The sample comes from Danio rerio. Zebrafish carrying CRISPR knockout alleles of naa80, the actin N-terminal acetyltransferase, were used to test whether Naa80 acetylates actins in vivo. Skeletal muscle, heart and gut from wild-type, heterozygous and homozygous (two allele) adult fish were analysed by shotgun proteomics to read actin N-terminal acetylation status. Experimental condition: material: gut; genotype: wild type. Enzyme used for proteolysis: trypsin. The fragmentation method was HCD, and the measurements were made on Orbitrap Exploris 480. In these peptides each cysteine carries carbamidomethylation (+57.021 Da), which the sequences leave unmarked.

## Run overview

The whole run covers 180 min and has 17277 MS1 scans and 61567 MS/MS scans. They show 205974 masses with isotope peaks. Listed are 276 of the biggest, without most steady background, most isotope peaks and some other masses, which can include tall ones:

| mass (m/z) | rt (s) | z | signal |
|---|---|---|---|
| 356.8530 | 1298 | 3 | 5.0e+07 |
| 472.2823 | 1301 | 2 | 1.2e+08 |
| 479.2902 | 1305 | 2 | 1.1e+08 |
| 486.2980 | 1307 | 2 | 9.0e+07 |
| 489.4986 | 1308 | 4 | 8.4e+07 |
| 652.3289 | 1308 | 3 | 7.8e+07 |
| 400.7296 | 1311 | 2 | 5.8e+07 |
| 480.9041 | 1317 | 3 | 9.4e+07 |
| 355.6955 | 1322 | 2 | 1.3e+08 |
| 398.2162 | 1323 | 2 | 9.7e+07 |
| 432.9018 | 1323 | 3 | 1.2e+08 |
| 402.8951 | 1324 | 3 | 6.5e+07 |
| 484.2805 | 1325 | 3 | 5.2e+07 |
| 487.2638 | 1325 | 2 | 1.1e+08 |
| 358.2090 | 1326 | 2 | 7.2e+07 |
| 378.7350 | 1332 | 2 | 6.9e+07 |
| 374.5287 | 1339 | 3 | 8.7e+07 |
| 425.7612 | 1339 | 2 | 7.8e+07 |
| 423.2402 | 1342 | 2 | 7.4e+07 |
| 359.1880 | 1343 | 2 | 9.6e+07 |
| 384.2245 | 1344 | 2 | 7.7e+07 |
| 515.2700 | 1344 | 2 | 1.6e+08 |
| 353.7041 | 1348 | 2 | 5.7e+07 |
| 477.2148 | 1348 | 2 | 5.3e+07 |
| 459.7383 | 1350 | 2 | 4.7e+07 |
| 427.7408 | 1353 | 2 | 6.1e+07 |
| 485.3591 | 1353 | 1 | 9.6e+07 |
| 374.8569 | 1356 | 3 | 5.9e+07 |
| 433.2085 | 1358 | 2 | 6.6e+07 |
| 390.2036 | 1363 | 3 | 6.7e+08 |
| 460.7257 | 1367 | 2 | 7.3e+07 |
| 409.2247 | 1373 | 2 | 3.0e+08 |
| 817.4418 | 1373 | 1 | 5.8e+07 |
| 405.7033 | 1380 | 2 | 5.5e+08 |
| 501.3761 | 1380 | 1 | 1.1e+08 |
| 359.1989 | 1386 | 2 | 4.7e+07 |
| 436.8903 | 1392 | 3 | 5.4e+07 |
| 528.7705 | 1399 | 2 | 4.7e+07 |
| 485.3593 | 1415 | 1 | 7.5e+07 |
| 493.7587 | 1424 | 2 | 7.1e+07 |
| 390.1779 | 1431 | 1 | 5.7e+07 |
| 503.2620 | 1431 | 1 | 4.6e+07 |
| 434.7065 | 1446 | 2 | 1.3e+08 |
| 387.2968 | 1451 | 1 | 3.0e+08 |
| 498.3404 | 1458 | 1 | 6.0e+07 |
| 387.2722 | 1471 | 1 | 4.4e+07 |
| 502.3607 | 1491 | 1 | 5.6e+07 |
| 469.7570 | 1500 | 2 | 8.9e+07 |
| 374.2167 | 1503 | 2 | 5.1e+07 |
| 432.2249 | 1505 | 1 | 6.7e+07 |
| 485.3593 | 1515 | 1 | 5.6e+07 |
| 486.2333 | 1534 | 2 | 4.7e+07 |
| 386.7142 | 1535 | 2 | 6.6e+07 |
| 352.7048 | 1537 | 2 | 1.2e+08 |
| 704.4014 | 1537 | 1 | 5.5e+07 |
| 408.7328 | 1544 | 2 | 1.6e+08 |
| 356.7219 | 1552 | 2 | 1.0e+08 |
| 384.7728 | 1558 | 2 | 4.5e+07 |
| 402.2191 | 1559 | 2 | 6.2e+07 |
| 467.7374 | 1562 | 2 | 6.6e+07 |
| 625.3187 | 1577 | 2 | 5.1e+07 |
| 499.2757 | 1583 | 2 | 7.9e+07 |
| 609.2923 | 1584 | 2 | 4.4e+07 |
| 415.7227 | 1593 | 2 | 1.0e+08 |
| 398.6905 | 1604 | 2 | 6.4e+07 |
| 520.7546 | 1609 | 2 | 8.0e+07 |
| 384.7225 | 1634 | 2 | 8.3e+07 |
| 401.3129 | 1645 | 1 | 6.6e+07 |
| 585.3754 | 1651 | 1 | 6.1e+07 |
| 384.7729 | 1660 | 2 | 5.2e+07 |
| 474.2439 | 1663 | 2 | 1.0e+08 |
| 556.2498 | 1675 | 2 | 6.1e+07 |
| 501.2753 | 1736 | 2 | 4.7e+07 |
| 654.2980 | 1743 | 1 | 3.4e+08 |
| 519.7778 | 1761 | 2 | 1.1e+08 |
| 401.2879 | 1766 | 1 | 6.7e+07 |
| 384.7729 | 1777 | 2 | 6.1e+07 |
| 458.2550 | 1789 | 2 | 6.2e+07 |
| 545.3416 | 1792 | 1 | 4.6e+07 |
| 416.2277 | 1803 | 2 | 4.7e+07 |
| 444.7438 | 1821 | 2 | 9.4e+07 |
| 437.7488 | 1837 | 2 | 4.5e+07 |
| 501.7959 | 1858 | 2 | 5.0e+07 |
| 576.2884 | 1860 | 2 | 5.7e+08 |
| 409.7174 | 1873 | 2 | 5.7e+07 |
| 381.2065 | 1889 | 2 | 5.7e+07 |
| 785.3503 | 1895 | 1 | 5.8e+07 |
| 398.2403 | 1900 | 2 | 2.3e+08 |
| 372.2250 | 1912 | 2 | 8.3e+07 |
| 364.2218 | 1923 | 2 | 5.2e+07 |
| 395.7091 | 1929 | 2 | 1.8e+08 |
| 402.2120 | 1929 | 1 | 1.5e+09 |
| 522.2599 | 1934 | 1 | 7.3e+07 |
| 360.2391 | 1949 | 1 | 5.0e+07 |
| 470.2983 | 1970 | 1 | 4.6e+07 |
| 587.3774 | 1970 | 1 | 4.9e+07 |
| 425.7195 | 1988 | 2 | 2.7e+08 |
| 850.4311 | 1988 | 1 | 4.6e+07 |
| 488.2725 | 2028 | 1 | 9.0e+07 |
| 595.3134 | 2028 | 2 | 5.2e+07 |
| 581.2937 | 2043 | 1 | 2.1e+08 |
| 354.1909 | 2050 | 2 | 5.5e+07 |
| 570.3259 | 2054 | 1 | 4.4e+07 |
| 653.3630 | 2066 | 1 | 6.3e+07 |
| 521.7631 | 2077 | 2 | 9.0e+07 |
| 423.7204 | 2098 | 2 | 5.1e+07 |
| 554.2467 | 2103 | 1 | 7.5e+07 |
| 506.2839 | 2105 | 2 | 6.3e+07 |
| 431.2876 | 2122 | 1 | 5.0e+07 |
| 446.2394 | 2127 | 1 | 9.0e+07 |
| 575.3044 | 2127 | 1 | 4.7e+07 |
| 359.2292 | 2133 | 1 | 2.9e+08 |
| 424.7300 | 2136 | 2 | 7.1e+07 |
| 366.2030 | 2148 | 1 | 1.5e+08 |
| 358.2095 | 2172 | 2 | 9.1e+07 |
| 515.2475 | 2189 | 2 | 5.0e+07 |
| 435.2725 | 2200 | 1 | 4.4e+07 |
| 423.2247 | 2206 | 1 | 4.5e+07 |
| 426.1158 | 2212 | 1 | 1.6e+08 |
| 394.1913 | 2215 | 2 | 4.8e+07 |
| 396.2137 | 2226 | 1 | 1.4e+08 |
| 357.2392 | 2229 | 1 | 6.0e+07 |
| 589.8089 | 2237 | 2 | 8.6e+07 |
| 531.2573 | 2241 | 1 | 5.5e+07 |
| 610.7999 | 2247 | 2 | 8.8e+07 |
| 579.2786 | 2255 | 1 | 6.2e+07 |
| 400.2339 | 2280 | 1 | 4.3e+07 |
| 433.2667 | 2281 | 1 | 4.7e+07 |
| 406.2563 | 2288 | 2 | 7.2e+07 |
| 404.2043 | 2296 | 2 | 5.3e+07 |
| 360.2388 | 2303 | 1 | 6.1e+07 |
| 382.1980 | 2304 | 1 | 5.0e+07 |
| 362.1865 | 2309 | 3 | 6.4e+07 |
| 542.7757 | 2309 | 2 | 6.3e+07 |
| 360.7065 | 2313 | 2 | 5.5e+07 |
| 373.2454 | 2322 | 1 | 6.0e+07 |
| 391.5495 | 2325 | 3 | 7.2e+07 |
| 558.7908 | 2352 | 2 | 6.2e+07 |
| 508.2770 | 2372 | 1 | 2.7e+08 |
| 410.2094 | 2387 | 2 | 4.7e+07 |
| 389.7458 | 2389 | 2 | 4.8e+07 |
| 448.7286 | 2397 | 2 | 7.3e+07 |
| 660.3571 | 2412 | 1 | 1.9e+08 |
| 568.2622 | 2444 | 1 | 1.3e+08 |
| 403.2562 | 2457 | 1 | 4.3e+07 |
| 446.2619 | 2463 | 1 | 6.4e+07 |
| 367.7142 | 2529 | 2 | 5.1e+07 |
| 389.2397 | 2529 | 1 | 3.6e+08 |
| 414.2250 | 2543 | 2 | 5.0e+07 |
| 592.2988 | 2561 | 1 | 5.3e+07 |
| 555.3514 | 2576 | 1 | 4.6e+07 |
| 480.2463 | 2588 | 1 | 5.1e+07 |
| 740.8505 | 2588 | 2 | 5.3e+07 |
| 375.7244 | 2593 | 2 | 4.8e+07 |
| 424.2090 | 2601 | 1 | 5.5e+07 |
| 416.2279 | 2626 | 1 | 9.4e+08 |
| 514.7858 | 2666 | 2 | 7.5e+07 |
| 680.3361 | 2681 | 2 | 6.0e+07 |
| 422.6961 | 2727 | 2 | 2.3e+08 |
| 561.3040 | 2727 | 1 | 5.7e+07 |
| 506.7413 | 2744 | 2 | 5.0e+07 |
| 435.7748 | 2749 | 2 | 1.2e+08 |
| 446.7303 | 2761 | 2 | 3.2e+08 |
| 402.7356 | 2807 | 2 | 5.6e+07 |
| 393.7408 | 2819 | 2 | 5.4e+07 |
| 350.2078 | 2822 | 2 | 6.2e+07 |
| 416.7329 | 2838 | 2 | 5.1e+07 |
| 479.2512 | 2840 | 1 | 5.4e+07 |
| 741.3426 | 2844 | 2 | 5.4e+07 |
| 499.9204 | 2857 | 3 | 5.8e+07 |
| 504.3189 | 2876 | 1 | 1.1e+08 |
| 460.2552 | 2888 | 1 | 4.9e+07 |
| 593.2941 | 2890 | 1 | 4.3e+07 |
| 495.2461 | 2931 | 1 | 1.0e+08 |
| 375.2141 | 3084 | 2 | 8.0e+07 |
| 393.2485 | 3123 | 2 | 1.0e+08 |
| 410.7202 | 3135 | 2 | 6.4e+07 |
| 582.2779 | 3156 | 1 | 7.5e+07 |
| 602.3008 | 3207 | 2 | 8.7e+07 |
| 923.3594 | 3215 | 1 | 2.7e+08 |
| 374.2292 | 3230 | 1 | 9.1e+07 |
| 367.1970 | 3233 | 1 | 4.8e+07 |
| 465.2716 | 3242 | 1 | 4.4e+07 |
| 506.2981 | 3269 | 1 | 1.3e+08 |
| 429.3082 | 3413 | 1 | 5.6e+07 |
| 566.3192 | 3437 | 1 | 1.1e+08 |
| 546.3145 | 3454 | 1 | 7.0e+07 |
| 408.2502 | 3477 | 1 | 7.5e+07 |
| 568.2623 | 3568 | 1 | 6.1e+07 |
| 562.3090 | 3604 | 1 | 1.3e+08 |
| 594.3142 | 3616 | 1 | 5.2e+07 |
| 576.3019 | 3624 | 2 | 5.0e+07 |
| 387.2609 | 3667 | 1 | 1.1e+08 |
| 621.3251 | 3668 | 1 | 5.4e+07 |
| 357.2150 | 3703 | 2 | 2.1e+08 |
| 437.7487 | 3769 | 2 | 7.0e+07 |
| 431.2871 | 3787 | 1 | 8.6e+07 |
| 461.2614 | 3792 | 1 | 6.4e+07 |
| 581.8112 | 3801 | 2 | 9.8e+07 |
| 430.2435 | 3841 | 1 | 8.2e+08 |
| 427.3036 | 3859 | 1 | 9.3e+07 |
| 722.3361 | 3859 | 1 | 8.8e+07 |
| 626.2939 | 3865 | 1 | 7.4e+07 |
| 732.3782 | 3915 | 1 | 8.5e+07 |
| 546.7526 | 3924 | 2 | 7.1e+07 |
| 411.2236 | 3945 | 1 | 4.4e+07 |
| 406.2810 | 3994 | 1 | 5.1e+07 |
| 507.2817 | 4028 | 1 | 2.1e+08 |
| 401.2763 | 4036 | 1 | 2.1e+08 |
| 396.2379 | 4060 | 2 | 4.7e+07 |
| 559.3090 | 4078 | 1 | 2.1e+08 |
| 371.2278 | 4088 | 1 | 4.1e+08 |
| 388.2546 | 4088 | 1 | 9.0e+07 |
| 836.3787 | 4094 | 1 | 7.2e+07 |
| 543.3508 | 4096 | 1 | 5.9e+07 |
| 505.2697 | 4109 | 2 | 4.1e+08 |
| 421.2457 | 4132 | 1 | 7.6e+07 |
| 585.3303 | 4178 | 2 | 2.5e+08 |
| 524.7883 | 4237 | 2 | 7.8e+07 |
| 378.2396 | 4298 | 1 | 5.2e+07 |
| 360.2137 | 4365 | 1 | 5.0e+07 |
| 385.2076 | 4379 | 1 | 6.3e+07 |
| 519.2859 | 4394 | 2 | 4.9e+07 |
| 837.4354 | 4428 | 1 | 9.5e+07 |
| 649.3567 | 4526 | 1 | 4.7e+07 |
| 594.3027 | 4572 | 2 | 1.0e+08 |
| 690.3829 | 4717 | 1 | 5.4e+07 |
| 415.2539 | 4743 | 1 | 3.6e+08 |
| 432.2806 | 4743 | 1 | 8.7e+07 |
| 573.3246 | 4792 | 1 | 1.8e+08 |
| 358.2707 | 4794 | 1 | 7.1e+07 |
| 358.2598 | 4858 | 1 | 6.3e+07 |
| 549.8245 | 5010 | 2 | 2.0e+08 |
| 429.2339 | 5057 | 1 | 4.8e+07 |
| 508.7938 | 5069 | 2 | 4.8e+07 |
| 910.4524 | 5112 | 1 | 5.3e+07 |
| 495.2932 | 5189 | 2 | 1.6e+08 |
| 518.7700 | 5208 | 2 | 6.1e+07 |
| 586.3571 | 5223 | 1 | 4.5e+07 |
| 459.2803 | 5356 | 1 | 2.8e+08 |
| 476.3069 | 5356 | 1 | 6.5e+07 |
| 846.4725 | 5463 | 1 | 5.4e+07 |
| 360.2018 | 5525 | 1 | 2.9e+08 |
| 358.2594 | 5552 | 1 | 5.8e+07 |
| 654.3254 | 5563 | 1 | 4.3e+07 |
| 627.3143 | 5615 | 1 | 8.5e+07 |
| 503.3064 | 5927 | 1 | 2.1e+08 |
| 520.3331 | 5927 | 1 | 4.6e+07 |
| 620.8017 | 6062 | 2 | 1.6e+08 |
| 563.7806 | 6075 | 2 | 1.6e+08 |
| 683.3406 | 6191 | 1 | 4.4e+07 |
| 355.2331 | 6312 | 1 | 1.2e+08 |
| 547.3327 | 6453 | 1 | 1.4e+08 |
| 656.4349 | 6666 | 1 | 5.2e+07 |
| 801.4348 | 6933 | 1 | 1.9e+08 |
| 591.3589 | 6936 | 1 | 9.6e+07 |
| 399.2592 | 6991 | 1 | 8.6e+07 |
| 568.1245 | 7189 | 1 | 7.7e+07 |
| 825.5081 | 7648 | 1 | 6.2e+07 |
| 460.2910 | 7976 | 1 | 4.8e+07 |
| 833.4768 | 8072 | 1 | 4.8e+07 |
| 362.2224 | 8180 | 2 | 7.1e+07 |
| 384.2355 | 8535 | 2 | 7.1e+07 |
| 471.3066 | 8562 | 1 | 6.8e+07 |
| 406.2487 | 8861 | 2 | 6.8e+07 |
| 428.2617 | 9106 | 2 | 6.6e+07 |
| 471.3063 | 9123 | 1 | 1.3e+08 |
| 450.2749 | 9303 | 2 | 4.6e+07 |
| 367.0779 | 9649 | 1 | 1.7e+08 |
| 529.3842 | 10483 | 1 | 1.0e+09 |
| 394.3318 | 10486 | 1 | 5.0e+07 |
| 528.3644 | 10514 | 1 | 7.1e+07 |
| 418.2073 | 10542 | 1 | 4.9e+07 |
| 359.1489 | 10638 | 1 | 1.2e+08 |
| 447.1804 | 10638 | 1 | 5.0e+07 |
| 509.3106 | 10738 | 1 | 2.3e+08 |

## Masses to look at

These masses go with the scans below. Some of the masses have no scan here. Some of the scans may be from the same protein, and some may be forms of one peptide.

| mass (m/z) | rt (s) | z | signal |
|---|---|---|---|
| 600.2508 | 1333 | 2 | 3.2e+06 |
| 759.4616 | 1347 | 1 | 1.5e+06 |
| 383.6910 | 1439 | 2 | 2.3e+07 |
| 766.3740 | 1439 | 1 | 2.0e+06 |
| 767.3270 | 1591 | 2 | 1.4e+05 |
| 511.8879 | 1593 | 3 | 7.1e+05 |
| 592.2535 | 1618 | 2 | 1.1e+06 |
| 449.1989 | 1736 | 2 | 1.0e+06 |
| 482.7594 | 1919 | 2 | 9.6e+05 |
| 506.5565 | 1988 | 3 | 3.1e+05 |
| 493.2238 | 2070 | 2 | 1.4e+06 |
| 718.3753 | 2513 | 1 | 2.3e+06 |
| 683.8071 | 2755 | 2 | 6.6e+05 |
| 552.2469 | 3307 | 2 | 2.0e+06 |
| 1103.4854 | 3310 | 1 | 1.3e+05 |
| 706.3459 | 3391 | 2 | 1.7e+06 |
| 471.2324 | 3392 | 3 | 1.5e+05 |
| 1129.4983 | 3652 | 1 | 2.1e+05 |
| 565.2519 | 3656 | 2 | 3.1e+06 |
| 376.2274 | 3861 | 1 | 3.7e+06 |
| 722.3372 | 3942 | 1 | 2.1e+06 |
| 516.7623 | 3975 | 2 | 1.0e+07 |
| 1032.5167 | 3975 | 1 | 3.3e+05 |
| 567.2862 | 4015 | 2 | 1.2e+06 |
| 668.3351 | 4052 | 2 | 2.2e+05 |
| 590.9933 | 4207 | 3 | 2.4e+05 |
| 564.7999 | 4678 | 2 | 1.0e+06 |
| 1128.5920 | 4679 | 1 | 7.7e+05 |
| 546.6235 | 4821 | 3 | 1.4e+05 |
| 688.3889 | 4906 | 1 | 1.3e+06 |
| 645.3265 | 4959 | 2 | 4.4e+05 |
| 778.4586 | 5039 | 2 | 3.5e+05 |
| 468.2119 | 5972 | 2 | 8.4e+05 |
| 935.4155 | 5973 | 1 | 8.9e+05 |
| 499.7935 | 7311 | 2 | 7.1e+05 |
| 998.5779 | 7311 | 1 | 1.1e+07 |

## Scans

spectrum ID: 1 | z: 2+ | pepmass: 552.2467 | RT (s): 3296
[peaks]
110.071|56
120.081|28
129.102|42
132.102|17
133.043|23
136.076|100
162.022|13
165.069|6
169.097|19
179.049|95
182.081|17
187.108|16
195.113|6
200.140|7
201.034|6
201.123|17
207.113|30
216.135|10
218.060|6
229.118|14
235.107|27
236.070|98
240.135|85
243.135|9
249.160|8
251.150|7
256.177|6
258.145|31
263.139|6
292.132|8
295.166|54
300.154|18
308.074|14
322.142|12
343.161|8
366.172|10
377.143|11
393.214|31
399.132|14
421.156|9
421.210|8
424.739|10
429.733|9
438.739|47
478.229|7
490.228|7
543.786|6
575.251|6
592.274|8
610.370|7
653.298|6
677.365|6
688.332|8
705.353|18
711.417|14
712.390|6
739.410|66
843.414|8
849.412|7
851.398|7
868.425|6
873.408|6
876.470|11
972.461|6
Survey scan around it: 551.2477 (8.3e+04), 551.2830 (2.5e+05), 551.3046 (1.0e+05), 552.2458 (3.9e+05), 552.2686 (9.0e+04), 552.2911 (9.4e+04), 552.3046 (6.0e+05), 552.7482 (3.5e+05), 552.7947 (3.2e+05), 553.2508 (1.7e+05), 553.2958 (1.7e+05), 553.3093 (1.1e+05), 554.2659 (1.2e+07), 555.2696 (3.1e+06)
Proposed peptide: SKFDNLYGC
Match probability: 98%
Source protein: adenosylhomocysteinase (ahcy, Q803T5)
Ions assigned: imm Y 136.08; y2+ 236.07; y1+ 179.05; imm F 120.08; imm C(cam) 133.04; b6+ 705.35; y3+ 399.13; b2+ 216.14; b6-NH3+ 688.33; internal DNL 343.16; b5+ 592.27; internal FDNL 490.23; b4+ 478.23; b7-NH3+ 851.40; b5-NH3+ 575.25; a6+ 677.37; y2-H2O+ 218.06; b7+ 868.43

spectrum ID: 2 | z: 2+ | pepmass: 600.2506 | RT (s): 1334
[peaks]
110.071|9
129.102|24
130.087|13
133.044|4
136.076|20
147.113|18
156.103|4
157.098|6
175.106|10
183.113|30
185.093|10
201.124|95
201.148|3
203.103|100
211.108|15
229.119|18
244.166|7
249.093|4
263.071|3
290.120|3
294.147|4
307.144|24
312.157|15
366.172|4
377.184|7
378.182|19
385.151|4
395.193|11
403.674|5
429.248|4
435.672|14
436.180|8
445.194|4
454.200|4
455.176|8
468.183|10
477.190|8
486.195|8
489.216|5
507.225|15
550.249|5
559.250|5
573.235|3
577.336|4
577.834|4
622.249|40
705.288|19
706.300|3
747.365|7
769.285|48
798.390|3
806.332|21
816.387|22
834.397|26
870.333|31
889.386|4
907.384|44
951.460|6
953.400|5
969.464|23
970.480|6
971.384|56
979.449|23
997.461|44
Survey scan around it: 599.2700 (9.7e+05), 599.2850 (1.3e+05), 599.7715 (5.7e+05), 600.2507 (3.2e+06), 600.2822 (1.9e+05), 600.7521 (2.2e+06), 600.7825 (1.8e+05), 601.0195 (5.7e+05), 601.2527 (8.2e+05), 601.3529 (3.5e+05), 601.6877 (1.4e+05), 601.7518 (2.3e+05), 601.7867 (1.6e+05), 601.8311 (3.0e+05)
Proposed peptide: EVTTM(ox)DEACK
Match probability: 99%
Source protein: adenosylhomocysteinase (ahcy, Q803T5)
Ions assigned: internal TT 203.10; a2+ 201.12; y8+ 971.38; y6+ 769.29; y8-CH4SO+ 907.38; y5+ 622.25; y7+ 870.33; y1-H2O+ 129.10; y2+ 307.14; y7-CH4SO+ 806.33; y6-CH4SO+ 705.29; y3+ 378.18; b2+ 229.12; y1+ 147.11; y4+ 507.23; b2-H2O+ 211.11; b3-H2O+ 312.16; y7++ 435.67; y1-NH3+ 130.09; internal TT-CO 175.11; internal TT-H2O 185.09; y8-H2O++ 477.19; y8++ 486.20; y7-CH4SO++ 403.67; y4-H2O+ 489.22; y6++ 385.15; internal TM(ox) 249.09; imm C(cam) 133.04; internal M(ox)D 263.07; y2-NH3+ 290.12

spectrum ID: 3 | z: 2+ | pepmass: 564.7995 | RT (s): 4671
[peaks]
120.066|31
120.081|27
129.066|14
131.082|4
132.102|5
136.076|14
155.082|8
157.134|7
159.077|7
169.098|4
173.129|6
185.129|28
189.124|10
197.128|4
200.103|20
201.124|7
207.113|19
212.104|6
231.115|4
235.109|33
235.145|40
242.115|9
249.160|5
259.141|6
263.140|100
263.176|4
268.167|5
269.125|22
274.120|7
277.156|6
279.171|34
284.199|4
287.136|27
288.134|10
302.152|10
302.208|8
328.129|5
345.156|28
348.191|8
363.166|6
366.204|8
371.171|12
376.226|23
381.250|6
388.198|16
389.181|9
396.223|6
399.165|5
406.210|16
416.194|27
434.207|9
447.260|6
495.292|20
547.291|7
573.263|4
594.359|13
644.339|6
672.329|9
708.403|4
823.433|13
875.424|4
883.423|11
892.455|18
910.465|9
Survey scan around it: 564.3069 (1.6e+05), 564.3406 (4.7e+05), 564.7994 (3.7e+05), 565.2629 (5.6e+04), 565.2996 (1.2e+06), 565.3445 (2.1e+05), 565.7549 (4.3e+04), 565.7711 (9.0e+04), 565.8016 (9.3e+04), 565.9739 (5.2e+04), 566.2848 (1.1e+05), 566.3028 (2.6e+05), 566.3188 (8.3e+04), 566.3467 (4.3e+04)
Proposed peptide: VPAINVNDSVT
Match probability: 99%
Source protein: adenosylhomocysteinase (ahcy, Q803T5)
Ions assigned: y1+ 120.07; b5+ 495.29; b9-H2O+ 892.46; b6+ 594.36; b8+ 823.43; b9+ 910.47; y2-H2O+ 201.12; b4+ 381.25; b3+ 268.17; b7+ 708.40; b2+ 197.13

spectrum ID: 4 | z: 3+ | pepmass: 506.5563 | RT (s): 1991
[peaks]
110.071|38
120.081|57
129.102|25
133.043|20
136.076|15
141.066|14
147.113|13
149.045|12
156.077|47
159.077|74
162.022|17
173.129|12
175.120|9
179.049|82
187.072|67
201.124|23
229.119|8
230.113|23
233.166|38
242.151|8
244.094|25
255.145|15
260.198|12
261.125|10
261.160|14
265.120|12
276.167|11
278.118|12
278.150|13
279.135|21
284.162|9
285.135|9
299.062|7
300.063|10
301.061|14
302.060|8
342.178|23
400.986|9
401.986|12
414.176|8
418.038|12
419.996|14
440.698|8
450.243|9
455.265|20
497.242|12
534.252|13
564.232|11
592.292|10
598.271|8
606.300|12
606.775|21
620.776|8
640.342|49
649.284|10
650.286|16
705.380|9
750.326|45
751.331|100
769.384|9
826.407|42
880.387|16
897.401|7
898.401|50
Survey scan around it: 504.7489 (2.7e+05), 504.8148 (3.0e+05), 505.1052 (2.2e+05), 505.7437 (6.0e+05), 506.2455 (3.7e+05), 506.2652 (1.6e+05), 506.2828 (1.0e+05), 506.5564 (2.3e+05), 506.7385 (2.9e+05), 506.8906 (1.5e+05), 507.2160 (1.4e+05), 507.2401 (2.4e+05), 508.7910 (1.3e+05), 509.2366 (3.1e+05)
Proposed peptide: HFEHMKDDSIVC
Match probability: 70%
Source protein: adenosylhomocysteinase (ahcy, Q803T5), if the peptide is right
Ions assigned: y1+ 179.05; imm F 120.08; imm H 110.07; imm C(cam) 133.04; y2+ 278.12; b9++ 564.23; b2+ 285.14; b3+ 414.18; b10++ 620.78

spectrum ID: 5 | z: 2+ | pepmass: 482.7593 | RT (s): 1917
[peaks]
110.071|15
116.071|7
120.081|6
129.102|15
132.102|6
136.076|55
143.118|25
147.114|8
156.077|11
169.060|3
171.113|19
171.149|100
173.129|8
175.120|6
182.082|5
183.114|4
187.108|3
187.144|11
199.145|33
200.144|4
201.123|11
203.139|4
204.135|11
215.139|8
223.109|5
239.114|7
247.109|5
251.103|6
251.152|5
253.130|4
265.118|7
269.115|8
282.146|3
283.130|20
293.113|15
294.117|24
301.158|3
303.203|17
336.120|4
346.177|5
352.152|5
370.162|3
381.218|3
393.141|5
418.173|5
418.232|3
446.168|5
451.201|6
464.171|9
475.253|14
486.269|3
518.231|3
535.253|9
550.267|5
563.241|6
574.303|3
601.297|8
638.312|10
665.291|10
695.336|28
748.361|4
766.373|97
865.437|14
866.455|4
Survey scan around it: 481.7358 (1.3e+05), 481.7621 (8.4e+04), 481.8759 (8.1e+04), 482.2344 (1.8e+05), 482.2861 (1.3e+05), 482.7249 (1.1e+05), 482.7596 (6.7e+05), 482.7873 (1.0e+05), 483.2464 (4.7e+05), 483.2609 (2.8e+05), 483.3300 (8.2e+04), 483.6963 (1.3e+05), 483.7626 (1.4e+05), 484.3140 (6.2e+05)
Proposed peptide: VVAGYGDVGK
Match probability: 99%
Source protein: adenosylhomocysteinase (ahcy, Q803T5)
Ions assigned: a2+ 171.15; y8+ 766.37; imm Y 136.08; b2+ 199.15; y7+ 695.34; internal VA-CO 143.12; internal VA 171.11; y3+ 303.20; y1-H2O+ 129.10; y9+ 865.44; y5+ 475.25; y2+ 204.14; y6+ 638.31; y1+ 147.11; internal GYGD 393.14; y8-H2O+ 748.36; internal YGD 336.12; y4+ 418.23; y2-NH3+ 187.11

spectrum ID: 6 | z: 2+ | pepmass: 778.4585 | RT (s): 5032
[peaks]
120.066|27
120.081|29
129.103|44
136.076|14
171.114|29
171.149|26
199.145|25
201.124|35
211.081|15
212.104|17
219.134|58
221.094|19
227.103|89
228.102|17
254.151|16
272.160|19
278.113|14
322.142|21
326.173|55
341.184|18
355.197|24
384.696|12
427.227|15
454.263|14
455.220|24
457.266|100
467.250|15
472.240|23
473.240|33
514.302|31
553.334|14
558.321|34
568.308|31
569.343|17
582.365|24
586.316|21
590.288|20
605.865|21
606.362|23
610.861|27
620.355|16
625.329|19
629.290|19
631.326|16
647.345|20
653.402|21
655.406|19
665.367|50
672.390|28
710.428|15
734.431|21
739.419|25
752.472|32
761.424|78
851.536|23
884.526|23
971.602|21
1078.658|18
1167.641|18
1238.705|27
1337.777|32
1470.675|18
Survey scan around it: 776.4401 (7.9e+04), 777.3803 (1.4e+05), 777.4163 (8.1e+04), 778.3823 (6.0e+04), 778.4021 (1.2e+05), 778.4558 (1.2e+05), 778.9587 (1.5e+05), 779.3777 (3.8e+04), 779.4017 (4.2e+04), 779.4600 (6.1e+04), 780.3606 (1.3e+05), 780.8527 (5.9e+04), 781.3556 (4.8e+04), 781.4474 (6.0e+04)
Proposed peptide: IGTSGGIGLKPGTVVVT
Match probability: 99%
Source protein: Uridine phosphorylase (upp1, A0A8M6YTG2)
Ions assigned: y2+ 219.13; y2-H2O+ 201.12; b6+ 473.24; b15+ 1337.78; b7-H2O+ 568.31; b2+ 171.11; y7+ 672.39; b14-H2O++ 610.86; y1+ 120.07; b14+ 1238.71; b6-H2O+ 455.22; internal PGTV 355.20; b10+ 884.53; b7+ 586.32; b8-H2O+ 625.33; b3+ 272.16; b4-H2O+ 341.18; b3-H2O+ 254.15; b16-NH3++ 710.43; internal PGTVV 454.26; internal PGTVVV 553.33

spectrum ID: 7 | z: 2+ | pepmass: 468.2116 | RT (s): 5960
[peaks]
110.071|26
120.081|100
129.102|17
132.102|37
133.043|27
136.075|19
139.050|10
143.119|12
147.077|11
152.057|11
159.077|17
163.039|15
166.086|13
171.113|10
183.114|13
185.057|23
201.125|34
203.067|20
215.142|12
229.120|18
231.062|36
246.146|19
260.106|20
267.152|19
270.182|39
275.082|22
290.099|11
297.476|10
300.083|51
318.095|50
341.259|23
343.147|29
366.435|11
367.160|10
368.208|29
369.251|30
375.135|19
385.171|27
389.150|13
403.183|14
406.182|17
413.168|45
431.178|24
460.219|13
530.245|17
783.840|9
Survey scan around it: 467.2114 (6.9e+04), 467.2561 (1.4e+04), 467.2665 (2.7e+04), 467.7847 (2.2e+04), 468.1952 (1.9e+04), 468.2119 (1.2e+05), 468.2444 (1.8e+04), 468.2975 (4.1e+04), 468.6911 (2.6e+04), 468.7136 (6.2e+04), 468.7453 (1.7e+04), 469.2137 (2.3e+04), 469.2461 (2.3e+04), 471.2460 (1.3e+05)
Proposed peptide: DDSIVCNI
Match probability: 99%
Source protein: adenosylhomocysteinase (ahcy, Q803T5)
Ions assigned: b3-H2O+ 300.08; b3+ 318.10; b4-H2O+ 413.17; y1+ 132.10; b2+ 231.06; imm C(cam) 133.04; b4+ 431.18; a2+ 203.07; y2+ 246.15; y2-NH3+ 229.12; y3+ 406.18; b5+ 530.25; a4+ 403.18; y3-NH3+ 389.15; a3+ 290.10

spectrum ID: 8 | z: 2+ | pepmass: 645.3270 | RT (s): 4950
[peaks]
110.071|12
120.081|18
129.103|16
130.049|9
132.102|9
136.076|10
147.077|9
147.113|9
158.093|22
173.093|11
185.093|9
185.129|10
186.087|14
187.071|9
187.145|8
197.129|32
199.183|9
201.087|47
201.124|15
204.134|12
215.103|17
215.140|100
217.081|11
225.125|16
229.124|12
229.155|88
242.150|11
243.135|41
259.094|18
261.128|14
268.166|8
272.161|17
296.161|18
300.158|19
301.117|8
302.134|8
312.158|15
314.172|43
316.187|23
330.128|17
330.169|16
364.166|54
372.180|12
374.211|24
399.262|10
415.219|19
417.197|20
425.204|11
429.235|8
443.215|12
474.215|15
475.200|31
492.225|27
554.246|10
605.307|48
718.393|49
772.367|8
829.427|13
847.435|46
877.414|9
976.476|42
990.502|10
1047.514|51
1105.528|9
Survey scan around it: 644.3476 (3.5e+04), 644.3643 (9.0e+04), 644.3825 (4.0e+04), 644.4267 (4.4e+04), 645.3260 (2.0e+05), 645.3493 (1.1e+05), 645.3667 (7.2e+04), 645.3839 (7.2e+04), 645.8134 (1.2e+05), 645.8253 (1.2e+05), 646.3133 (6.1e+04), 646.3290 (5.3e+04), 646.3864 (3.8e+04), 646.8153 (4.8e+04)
Proposed peptide: ELAEELLQCGK
Match probability: 99%
Source protein: Uridine phosphorylase (upp1, A0A8M6YTG2)
Ions assigned: a2+ 215.14; y3+ 364.17; y9+ 1047.51; y6+ 718.39; y5+ 605.31; internal AE 201.09; y7+ 847.44; b3+ 314.17; y8+ 976.48; b2+ 243.14; y4-NH3+ 475.20; y4+ 492.23; y7-H2O++ 415.22; internal EE 259.09; b3-H2O+ 296.16; internal AEE 330.13; b2-H2O+ 225.13; y1-H2O+ 129.10; y4-H2O+ 474.22; y7-H2O+ 829.43; b4+ 443.22; y2+ 204.13; internal EEL 372.18; b4-H2O+ 425.20; internal AE-CO 173.09; internal LQ 242.15; internal LA 185.13; b5-H2O+ 554.25; y1+ 147.11

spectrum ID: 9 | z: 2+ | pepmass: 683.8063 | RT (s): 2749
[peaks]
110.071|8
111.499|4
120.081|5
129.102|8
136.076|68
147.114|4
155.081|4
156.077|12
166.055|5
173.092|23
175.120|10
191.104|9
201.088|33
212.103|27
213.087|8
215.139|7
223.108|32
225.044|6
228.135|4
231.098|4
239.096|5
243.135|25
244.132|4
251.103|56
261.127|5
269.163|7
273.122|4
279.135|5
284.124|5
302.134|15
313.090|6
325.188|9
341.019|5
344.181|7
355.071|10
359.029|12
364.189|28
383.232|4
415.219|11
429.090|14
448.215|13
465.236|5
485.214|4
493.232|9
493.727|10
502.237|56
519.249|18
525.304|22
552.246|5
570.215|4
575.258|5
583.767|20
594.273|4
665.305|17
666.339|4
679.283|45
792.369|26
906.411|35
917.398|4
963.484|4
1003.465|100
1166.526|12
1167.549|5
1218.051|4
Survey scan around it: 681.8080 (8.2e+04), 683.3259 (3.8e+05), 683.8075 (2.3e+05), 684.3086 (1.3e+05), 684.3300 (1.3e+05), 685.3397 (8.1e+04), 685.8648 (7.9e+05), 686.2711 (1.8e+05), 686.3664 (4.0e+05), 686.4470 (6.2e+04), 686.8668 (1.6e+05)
Proposed peptide: AEYPNICAGTDR
Match probability: 99%
Source protein: Uridine phosphorylase (upp1, A0A8M6YTG2)
Ions assigned: y9+ 1003.47; imm Y 136.08; y9++ 502.24; y6+ 679.28; y8+ 906.41; b2+ 201.09; internal PN 212.10; y7+ 792.37; a2+ 173.09; y10++ 583.77; y5+ 519.25; y4+ 448.22; y10+ 1166.53; y1+ 175.12; y9-NH3++ 493.73; internal PNI 325.19; y9-H2O++ 493.23; y10-NH3++ 575.26; y2-NH3+ 273.12; internal NI 228.14

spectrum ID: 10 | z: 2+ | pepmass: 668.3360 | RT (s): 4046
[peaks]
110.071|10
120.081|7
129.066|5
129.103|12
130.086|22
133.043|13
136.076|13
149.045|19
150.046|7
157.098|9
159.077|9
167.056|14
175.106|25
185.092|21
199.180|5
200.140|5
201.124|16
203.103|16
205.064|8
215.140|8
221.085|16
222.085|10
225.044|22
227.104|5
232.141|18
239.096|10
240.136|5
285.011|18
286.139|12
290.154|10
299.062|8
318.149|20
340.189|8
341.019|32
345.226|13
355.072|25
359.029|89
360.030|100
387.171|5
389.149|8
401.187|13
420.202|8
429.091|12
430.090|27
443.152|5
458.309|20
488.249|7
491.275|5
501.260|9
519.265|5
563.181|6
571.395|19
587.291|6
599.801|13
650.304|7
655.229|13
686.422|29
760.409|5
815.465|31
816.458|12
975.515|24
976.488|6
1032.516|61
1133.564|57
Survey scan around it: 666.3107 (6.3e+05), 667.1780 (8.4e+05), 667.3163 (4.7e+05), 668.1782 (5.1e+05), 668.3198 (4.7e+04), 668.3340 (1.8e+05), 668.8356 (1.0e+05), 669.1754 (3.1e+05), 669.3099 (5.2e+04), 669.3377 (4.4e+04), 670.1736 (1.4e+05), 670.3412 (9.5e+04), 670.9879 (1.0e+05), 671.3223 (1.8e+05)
Proposed peptide: TTTGCEDILLGR
Match probability: 99%
Source protein: adenosylhomocysteinase (ahcy, Q803T5)
Ions assigned: y9+ 1032.52; y10+ 1133.56; y7+ 815.47; y6+ 686.42; a2+ 175.11; b2-H2O+ 185.09; y4+ 458.31; y5+ 571.40; y2+ 232.14; b2+ 203.10; y3+ 345.23; imm C(cam) 133.04; b3-H2O+ 286.14; y8++ 488.25

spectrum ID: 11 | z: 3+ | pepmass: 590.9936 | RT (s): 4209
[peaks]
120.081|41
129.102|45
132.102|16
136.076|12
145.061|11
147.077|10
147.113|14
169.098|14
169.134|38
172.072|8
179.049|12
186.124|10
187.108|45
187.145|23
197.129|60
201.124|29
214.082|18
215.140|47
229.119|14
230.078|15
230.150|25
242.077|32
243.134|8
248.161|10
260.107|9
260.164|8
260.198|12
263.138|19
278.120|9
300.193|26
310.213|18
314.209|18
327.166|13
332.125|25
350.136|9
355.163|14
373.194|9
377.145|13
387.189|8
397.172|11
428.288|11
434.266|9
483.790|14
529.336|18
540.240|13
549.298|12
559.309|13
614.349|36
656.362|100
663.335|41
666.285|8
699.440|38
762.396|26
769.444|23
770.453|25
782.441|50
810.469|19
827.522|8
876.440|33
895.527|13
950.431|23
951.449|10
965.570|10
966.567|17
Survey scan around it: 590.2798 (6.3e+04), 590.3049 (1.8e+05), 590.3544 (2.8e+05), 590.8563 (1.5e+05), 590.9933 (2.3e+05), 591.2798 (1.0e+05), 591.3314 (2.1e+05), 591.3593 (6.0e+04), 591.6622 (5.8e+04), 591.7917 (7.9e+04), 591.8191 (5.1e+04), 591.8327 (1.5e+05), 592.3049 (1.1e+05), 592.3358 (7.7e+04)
Proposed peptide: SGELKVPAINVNDSVTK
Match probability: 99%
Source protein: adenosylhomocysteinase (ahcy, Q803T5)
Ions assigned: b8+ 782.44; y1-H2O+ 129.10; y6+ 663.34; b6+ 614.35; y8+ 876.44; y7+ 762.40; y2-H2O+ 230.15; y1+ 147.11; b9+ 895.53; y5+ 549.30; b2+ 145.06; y2+ 248.16; y7-NH3++ 373.19; y4+ 434.27; b4+ 387.19

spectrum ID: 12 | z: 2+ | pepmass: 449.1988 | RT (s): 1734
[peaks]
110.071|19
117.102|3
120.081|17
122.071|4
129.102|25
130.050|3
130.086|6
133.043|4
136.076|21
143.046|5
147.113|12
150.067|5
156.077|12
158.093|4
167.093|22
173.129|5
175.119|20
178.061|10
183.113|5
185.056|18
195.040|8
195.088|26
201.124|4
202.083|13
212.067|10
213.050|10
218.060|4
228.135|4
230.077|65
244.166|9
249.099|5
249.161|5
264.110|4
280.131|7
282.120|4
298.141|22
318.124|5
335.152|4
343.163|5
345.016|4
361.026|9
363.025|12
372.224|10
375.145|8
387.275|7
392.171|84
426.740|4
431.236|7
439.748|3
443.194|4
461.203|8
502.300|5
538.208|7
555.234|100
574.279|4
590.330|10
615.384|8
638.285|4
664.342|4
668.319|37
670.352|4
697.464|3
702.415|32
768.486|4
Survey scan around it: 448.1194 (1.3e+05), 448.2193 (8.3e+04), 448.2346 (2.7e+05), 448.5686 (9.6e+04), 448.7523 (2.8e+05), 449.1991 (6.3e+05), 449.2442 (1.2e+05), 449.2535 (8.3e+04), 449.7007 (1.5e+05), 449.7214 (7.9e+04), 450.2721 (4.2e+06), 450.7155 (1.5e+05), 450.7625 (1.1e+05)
Proposed peptide: DNLYGCR
Match probability: 99%
Source protein: adenosylhomocysteinase (ahcy, Q803T5)
Ions assigned: y4+ 555.23; y3+ 392.17; b2+ 230.08; y5+ 668.32; imm Y 136.08; y1+ 175.12; a2+ 202.08; b2-H2O+ 212.07; b2-NH3+ 213.05; y3-NH3+ 375.15; y4-NH3+ 538.21; b3+ 343.16; y2-NH3+ 318.12; y1-NH3+ 158.09; internal GC 218.06; internal NL 228.14; y2+ 335.15; imm C(cam) 133.04

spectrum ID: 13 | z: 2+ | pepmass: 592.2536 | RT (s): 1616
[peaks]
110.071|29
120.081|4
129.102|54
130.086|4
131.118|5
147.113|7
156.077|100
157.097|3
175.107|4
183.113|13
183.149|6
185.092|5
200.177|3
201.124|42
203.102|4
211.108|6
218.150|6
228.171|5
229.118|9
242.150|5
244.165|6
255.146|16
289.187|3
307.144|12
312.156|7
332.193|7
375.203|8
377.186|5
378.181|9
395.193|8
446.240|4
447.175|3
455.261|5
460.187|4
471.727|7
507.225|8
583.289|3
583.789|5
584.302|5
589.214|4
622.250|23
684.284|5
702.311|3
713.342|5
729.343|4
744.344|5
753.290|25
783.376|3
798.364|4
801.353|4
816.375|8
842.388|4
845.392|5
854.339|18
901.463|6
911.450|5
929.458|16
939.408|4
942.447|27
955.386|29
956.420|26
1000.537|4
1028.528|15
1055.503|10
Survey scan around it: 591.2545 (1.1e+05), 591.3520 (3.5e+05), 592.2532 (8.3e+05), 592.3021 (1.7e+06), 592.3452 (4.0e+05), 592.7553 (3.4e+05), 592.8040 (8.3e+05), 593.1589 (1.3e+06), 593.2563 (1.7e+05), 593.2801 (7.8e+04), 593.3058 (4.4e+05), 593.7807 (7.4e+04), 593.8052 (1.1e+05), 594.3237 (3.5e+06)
Against scan 2, the neutral mass is about 15.99 Da lighter. The peaks in common include that scan's b2+, y1+, y2+, y3+, y4+ and y5+. Moved by the same mass: that scan's y6+ to 753.29, y7+ to 854.34, y8+ to 955.39.
Proposed peptide: EVTTMDEACK
Match probability: 99%
Source protein: adenosylhomocysteinase (ahcy, Q803T5)
Ions assigned: y1-H2O+ 129.10; a2+ 201.12; y8+ 955.39; y6+ 753.29; y5+ 622.25; y7+ 854.34; y2+ 307.14; y3+ 378.18; b2+ 229.12; y4+ 507.23; y1+ 147.11; b3-H2O+ 312.16; b2-H2O+ 211.11; y1-NH3+ 130.09

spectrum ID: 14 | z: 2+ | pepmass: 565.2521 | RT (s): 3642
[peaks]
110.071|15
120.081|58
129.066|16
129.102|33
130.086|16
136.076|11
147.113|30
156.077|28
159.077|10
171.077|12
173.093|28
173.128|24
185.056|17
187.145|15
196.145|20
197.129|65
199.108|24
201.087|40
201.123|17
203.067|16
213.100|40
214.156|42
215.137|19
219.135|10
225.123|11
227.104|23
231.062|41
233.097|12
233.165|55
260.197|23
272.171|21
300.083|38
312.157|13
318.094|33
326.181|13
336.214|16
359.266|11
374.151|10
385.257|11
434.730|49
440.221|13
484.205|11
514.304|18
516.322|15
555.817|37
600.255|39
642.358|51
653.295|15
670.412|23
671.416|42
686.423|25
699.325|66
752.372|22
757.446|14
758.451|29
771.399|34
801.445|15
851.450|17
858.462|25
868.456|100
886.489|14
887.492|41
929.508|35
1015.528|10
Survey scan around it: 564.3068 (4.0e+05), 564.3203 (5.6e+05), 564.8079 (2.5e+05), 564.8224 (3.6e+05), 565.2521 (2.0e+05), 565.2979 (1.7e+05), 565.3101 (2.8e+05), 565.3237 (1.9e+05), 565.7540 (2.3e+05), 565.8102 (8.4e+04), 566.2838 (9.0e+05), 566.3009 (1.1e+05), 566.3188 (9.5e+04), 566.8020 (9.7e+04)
Relative to scan 7, this peptide measures about 194.08 Da heavier. Recurring here: that scan's b2+ and b3+. Moved by the same mass: scan 7's y1+ to 326.18 (y3+ here), y2+ to 440.22 (y4+ here), y3+ to 600.26 (y5+ here).
Proposed peptide: DDSIVCNIGH
Match probability: 99%
Source protein: adenosylhomocysteinase (ahcy, Q803T5)
Ions assigned: y6+ 699.33; b2+ 231.06; y2+ 213.10; y5+ 600.26; b3-H2O+ 300.08; b3+ 318.09; y1+ 156.08; a2+ 203.07; imm H 110.07; y3+ 326.18; y4+ 440.22; internal VCN 374.15

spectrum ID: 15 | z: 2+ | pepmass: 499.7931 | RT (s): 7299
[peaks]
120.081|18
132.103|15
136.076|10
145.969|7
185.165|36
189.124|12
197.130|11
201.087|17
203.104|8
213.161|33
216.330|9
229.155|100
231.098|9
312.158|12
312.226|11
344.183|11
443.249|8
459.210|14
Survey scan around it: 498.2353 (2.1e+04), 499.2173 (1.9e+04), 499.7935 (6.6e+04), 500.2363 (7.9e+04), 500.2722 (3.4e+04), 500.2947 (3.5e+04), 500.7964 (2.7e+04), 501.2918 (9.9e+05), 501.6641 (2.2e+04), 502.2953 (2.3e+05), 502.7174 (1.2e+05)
Proposed peptide: VIVTEIDPI
Match probability: 99%
Source protein: adenosylhomocysteinase (ahcy, Q803T5)
Ions assigned: y2+ 229.16; a2+ 185.17; b2+ 213.16; y1+ 132.10; internal TEID 459.21; b3+ 312.23; y3+ 344.18; internal TE 231.10; internal IVTE 443.25; internal TE-CO 203.10

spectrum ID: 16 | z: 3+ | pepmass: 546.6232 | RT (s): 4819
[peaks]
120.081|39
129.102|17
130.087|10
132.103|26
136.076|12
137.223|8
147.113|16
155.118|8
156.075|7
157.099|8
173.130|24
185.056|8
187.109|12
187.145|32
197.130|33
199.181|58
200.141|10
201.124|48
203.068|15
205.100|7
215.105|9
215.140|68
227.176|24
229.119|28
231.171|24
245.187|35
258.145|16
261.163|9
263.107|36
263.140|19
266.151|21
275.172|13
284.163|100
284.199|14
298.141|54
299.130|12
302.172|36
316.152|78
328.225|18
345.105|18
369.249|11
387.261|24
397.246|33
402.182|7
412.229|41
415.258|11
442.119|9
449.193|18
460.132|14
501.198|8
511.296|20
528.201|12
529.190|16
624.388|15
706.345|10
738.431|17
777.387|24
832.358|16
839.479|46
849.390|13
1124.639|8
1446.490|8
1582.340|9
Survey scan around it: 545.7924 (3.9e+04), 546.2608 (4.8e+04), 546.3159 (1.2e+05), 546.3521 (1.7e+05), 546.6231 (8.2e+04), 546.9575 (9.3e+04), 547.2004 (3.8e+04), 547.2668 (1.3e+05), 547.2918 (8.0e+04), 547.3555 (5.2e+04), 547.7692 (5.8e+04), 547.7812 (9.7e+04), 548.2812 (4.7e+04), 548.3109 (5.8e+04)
Proposed peptide: ILDDGGDLTNLVHQK
Match probability: 99%
Source protein: adenosylhomocysteinase (ahcy, Q803T5)
Ions assigned: a2+ 199.18; y7+ 839.48; y3+ 412.23; b2+ 227.18; y4+ 511.30; internal DDGG 345.11; y6+ 738.43; y1-H2O+ 129.10; y1+ 147.11; y2-NH3+ 258.15; y5+ 624.39; y2+ 275.17; y1-NH3+ 130.09; y13++ 706.35

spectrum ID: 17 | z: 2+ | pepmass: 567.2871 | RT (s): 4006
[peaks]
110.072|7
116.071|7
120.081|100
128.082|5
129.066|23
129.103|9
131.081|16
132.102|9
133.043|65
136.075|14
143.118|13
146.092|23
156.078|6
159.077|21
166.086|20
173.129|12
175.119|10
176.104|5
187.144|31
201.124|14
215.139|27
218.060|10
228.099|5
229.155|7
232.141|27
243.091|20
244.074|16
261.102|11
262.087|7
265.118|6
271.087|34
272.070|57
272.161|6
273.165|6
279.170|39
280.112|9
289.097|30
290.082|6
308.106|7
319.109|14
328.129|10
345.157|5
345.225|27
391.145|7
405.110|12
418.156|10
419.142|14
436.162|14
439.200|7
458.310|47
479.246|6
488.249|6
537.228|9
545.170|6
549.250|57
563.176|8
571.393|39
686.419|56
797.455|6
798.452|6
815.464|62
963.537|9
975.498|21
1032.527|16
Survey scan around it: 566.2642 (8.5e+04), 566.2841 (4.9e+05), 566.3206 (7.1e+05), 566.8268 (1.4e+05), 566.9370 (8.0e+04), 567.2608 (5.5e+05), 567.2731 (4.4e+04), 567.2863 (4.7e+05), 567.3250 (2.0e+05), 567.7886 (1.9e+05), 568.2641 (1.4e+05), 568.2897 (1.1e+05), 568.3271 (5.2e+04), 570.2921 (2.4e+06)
Relative to scan 10, the neutral mass is about 202.10 Da lighter. The peaks in common include that scan's y2+, y3+, y4+, y5+, y6+, y7+, y8++ and y9+.
Proposed peptide: TGCEDILLGR
Match probability: 99%
Source protein: adenosylhomocysteinase (ahcy, Q803T5)
Ions assigned: imm C(cam) 133.04; y7+ 815.46; y6+ 686.42; y4+ 458.31; y5+ 571.39; y2+ 232.14; y3+ 345.23; y8+ 975.50; b2+ 159.08; a2+ 131.08; y9+ 1032.53; b3+ 319.11; internal CED 405.11; y1+ 175.12; b5+ 563.18; y8-H2O++ 479.25; b5-H2O+ 545.17; y7-H2O+ 797.46; y8++ 488.25

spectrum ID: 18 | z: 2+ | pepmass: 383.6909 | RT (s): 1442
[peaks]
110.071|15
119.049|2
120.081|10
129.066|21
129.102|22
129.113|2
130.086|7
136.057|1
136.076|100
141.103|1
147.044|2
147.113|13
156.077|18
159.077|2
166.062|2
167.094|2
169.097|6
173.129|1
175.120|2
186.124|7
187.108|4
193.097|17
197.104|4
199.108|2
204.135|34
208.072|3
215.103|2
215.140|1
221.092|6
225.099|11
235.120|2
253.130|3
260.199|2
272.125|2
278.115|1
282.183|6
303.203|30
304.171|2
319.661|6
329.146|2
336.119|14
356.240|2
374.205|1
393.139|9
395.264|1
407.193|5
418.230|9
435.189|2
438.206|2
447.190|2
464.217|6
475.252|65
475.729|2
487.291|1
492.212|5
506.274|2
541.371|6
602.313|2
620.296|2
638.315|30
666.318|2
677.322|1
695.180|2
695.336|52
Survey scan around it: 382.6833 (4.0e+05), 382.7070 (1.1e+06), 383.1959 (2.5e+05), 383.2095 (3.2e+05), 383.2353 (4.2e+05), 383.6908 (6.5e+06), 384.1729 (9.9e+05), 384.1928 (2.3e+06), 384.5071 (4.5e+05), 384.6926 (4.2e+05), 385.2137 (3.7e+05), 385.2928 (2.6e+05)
Relative to scan 5, this peptide measures about 198.14 Da lighter. Shared peaks include scan 5's y1+, y2+, y3+, y4+, y5+, y6+ and y7+.
Proposed peptide: AGYGDVGK
Match probability: 99%
Source protein: adenosylhomocysteinase (ahcy, Q803T5)
Ions assigned: imm Y 136.08; y5+ 475.25; y7+ 695.34; y2+ 204.14; y3+ 303.20; y6+ 638.32; y1-H2O+ 129.10; b2+ 129.07; internal GY-CO 193.10; internal YGD 336.12; y1+ 147.11; y4+ 418.23; internal GYGD 393.14; y2-H2O+ 186.12; y1-NH3+ 130.09; y6++ 319.66; internal GY 221.09; y2-NH3+ 187.11; internal DV 215.10; internal YGDV 435.19; internal GDV 272.13; internal GDVG 329.15; internal GYG 278.12; y7-H2O+ 677.32

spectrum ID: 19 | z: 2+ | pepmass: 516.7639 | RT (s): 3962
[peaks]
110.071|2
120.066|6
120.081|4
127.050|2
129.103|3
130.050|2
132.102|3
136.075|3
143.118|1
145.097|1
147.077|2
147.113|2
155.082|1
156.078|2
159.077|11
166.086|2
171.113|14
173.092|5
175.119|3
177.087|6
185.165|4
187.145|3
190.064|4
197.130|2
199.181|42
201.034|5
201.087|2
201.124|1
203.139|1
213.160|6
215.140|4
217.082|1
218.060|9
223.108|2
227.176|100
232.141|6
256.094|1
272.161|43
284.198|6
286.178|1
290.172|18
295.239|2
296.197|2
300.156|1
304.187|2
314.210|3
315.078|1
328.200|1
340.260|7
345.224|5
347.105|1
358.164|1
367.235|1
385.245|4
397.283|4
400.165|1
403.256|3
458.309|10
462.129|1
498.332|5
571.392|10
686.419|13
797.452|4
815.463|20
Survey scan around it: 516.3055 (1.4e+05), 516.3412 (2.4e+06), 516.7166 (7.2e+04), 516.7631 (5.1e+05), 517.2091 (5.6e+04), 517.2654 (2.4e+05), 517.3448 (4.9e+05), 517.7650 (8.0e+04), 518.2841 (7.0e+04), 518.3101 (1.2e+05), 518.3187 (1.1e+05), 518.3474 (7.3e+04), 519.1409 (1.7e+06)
Against scan 17, the neutral mass is about 101.05 Da lighter. Recurring here: that scan's y1+, y2+, y3+, y4+, y5+, y6+ and y7+. Shifted by that mass: scan 17's b3+ to 218.06 (b2+ here), b5+ to 462.13 (b4+ here).
Proposed peptide: GCEDILLGR
Match probability: 99%
Source protein: adenosylhomocysteinase (ahcy, Q803T5)
Ions assigned: y7+ 815.46; y6+ 686.42; y4+ 458.31; y5+ 571.39; b2+ 218.06; y2+ 232.14; y3+ 345.22; a2+ 190.06; y7-H2O+ 797.45; y1+ 175.12; y3-NH3+ 328.20; b4+ 462.13; b3+ 347.11

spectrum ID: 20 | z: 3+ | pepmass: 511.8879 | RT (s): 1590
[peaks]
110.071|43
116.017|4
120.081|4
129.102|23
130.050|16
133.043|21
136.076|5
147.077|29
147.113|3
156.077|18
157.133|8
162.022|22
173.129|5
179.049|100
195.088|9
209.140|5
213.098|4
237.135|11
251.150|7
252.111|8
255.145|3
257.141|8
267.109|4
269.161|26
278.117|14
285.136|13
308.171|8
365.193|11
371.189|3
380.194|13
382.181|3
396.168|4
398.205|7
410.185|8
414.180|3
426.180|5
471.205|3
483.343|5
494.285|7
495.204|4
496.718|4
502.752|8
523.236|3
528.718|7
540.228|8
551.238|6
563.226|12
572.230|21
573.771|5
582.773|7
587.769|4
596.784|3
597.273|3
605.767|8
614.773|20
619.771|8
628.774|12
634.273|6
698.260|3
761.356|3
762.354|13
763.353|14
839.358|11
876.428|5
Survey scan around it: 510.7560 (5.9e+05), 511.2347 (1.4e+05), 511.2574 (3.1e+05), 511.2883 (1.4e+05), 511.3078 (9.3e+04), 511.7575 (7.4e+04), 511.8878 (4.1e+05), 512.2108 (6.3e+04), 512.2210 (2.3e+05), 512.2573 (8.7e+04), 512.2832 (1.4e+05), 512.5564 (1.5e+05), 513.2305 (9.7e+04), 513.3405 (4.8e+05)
Proposed peptide: HFEHM(ox)KDDSIVC
Match probability: 99%
Source protein: adenosylhomocysteinase (ahcy, Q803T5)
Ions assigned: y1+ 179.05; imm H 110.07; imm C(cam) 133.04; b9++ 572.23; y2+ 278.12; b2+ 285.14; b9-H2O++ 563.23; b10++ 628.77; b10-H2O++ 619.77; a2+ 257.14; y7-NH3++ 410.19; b8++ 528.72; b5-CH4SO+ 634.27; b4+ 551.24; imm F 120.08; b3-H2O+ 396.17; b3+ 414.18; b7++ 471.21

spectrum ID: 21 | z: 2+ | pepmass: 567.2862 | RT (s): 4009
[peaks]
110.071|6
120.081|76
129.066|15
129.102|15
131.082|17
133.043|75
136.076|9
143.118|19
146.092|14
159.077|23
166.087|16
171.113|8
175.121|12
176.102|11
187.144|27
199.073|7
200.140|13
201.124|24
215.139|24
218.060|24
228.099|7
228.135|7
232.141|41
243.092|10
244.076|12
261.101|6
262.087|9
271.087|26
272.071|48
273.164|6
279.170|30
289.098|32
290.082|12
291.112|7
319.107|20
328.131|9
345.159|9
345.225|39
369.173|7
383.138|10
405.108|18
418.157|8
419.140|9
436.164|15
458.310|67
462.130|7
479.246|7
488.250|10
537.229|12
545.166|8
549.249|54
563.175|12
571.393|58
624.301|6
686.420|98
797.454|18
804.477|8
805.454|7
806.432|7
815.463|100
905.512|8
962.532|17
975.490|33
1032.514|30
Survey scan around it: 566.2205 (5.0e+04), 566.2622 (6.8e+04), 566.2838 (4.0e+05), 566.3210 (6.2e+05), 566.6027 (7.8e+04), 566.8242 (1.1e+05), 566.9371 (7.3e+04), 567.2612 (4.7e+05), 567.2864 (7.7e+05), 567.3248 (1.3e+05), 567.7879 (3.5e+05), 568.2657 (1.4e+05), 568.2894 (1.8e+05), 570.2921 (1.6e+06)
Same precursor as scan 17 and at about the same time. Shared peaks include that scan's y3+, y4+, y5+, y6+, y7+, y8+, y8++ and y9+.
Proposed peptide: TGCEDILLGR
Match probability: 99%
Source protein: adenosylhomocysteinase (ahcy, Q803T5)
Ions assigned: y7+ 815.46; y6+ 686.42; imm C(cam) 133.04; y4+ 458.31; y5+ 571.39; internal CE-H2O 272.07; y2+ 232.14; y3+ 345.23; y8+ 975.49; y9+ 1032.51; internal GC 218.06; b2+ 159.08; b3+ 319.11; internal LG-CO 143.12; y7-H2O+ 797.45; internal CED 405.11; a2+ 131.08; internal CE 290.08; y1+ 175.12; b5+ 563.18; y8++ 488.25; internal CE-CO 262.09; b5-H2O+ 545.17; internal LG 171.11; a3+ 291.11; y8-H2O++ 479.25; internal GCED 462.13

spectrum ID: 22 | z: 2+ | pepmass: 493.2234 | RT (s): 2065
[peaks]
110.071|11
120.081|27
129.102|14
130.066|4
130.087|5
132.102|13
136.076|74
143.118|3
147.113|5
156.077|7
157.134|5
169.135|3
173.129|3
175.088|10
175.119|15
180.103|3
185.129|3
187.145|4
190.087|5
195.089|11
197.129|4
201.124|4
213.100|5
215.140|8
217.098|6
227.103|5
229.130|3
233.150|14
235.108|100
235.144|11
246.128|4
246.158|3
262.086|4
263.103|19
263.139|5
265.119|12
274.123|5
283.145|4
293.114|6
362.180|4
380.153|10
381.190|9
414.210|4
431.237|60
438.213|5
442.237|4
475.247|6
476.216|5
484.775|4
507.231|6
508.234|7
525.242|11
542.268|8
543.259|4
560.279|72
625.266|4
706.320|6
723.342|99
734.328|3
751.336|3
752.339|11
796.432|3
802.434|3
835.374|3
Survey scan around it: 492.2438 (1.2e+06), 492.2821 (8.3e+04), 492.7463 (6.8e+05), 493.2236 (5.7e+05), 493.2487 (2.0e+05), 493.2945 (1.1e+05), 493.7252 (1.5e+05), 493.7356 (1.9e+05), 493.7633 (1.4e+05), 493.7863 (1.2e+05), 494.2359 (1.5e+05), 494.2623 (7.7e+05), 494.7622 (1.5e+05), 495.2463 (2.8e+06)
Proposed peptide: DFYEGQAR
Match probability: 99%
Source protein: Uridine phosphorylase (upp1, A0A8M6YTG2)
Ions assigned: a2+ 235.11; y6+ 723.34; imm Y 136.08; y5+ 560.28; y4+ 431.24; imm F 120.08; b2+ 263.10; y1+ 175.12; internal YE-CO 265.12; y5-H2O+ 542.27; internal YE 293.11; y6-NH3+ 706.32; y4-NH3+ 414.21; y2+ 246.16; y2-NH3+ 229.13

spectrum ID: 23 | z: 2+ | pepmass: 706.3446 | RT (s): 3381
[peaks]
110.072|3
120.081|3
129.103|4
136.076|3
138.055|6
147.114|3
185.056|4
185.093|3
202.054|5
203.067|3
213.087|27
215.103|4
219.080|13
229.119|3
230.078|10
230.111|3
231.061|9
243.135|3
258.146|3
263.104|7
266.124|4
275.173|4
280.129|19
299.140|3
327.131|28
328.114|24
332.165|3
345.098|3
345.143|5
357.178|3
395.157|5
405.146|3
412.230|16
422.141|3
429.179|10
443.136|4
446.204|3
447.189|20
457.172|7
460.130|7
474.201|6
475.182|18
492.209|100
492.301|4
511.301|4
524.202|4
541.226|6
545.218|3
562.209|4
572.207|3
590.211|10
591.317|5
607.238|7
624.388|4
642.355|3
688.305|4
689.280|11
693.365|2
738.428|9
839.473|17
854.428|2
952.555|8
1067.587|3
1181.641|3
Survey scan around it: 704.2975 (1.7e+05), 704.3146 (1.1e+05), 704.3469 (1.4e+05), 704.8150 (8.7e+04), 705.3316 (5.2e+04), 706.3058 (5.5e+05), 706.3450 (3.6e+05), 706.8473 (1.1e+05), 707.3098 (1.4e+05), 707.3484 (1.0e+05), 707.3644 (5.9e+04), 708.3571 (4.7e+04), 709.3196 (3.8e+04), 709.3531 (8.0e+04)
Against scan 16, this peptide measures about 226.17 Da lighter. Recurring here: scan 16's y1+, y2+, y3+, y4+, y5+, y6+ and y7+.
Proposed peptide: DDGGDLTNLVHQK
Match probability: 99%
Source protein: adenosylhomocysteinase (ahcy, Q803T5)
Ions assigned: y7+ 839.47; y3+ 412.23; y6+ 738.43; b2+ 231.06; y8+ 952.56; b5+ 460.13; y11++ 591.32; y2+ 275.17; y4+ 511.30; y5+ 624.39; y1-H2O+ 129.10; y9+ 1067.59; a2+ 203.07; imm H 110.07; y2-NH3+ 258.15; y1+ 147.11; y11+ 1181.64; b4+ 345.10

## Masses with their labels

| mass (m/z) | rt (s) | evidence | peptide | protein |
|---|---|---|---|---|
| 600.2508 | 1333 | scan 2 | EVTTM(ox)DEACK | ahcy |
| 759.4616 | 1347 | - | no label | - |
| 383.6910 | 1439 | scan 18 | AGYGDVGK | ahcy |
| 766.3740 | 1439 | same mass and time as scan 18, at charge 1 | AGYGDVGK | ahcy |
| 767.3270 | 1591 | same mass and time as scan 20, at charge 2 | HFEHM(ox)KDDSIVC | ahcy |
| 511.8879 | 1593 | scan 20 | HFEHM(ox)KDDSIVC | ahcy |
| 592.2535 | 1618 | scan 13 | EVTTMDEACK | ahcy |
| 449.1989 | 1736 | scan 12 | DNLYGCR | ahcy |
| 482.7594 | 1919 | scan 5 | VVAGYGDVGK | ahcy |
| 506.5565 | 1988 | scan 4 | HFEHMKDDSIVC (uncertain) | ahcy, if the peptide is right |
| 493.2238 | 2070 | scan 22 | DFYEGQAR | upp1 |
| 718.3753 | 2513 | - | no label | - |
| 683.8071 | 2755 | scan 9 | AEYPNICAGTDR | upp1 |
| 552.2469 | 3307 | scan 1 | SKFDNLYGC | ahcy |
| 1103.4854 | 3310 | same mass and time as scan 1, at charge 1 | SKFDNLYGC | ahcy |
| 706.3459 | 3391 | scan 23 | DDGGDLTNLVHQK | ahcy |
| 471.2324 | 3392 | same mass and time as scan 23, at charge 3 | DDGGDLTNLVHQK | ahcy |
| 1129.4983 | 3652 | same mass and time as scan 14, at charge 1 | DDSIVCNIGH | ahcy |
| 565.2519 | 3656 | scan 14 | DDSIVCNIGH | ahcy |
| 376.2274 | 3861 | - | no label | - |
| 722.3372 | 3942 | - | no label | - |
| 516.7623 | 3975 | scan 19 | GCEDILLGR | ahcy |
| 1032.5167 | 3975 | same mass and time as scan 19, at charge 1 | GCEDILLGR | ahcy |
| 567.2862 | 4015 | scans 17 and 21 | TGCEDILLGR | ahcy |
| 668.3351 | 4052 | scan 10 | TTTGCEDILLGR | ahcy |
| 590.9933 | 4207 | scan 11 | SGELKVPAINVNDSVTK | ahcy |
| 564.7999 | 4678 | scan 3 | VPAINVNDSVT | ahcy |
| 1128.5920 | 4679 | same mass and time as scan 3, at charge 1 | VPAINVNDSVT | ahcy |
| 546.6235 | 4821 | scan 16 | ILDDGGDLTNLVHQK | ahcy |
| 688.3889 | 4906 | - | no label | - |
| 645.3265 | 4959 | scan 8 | ELAEELLQCGK | upp1 |
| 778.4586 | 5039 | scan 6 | IGTSGGIGLKPGTVVVT | upp1 |
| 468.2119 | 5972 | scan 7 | DDSIVCNI | ahcy |
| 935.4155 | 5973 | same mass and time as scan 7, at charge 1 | DDSIVCNI | ahcy |
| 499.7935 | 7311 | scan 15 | VIVTEIDPI | ahcy |
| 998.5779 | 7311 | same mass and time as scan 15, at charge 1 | VIVTEIDPI | ahcy |

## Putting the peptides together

- Scans 1, 2, 3, 5, 7, 10, 11, 12, 13, 14, 15, 16, 17, 18, 19, 20, 21 and 23: 16 peptides of adenosylhomocysteinase (ahcy, Q803T5). These scans cover residues 129-143, 171-197, 218-227, 240-248, 259-268 and 275-302 of its 433 residues. Scan 4 may belong here too.
- Scans 6, 8, 9 and 22: 4 peptides of Uridine phosphorylase (upp1, A0A8M6YTG2). These scans cover residues 87-98, 143-159, 189-199 and 216-223 of its 317 residues.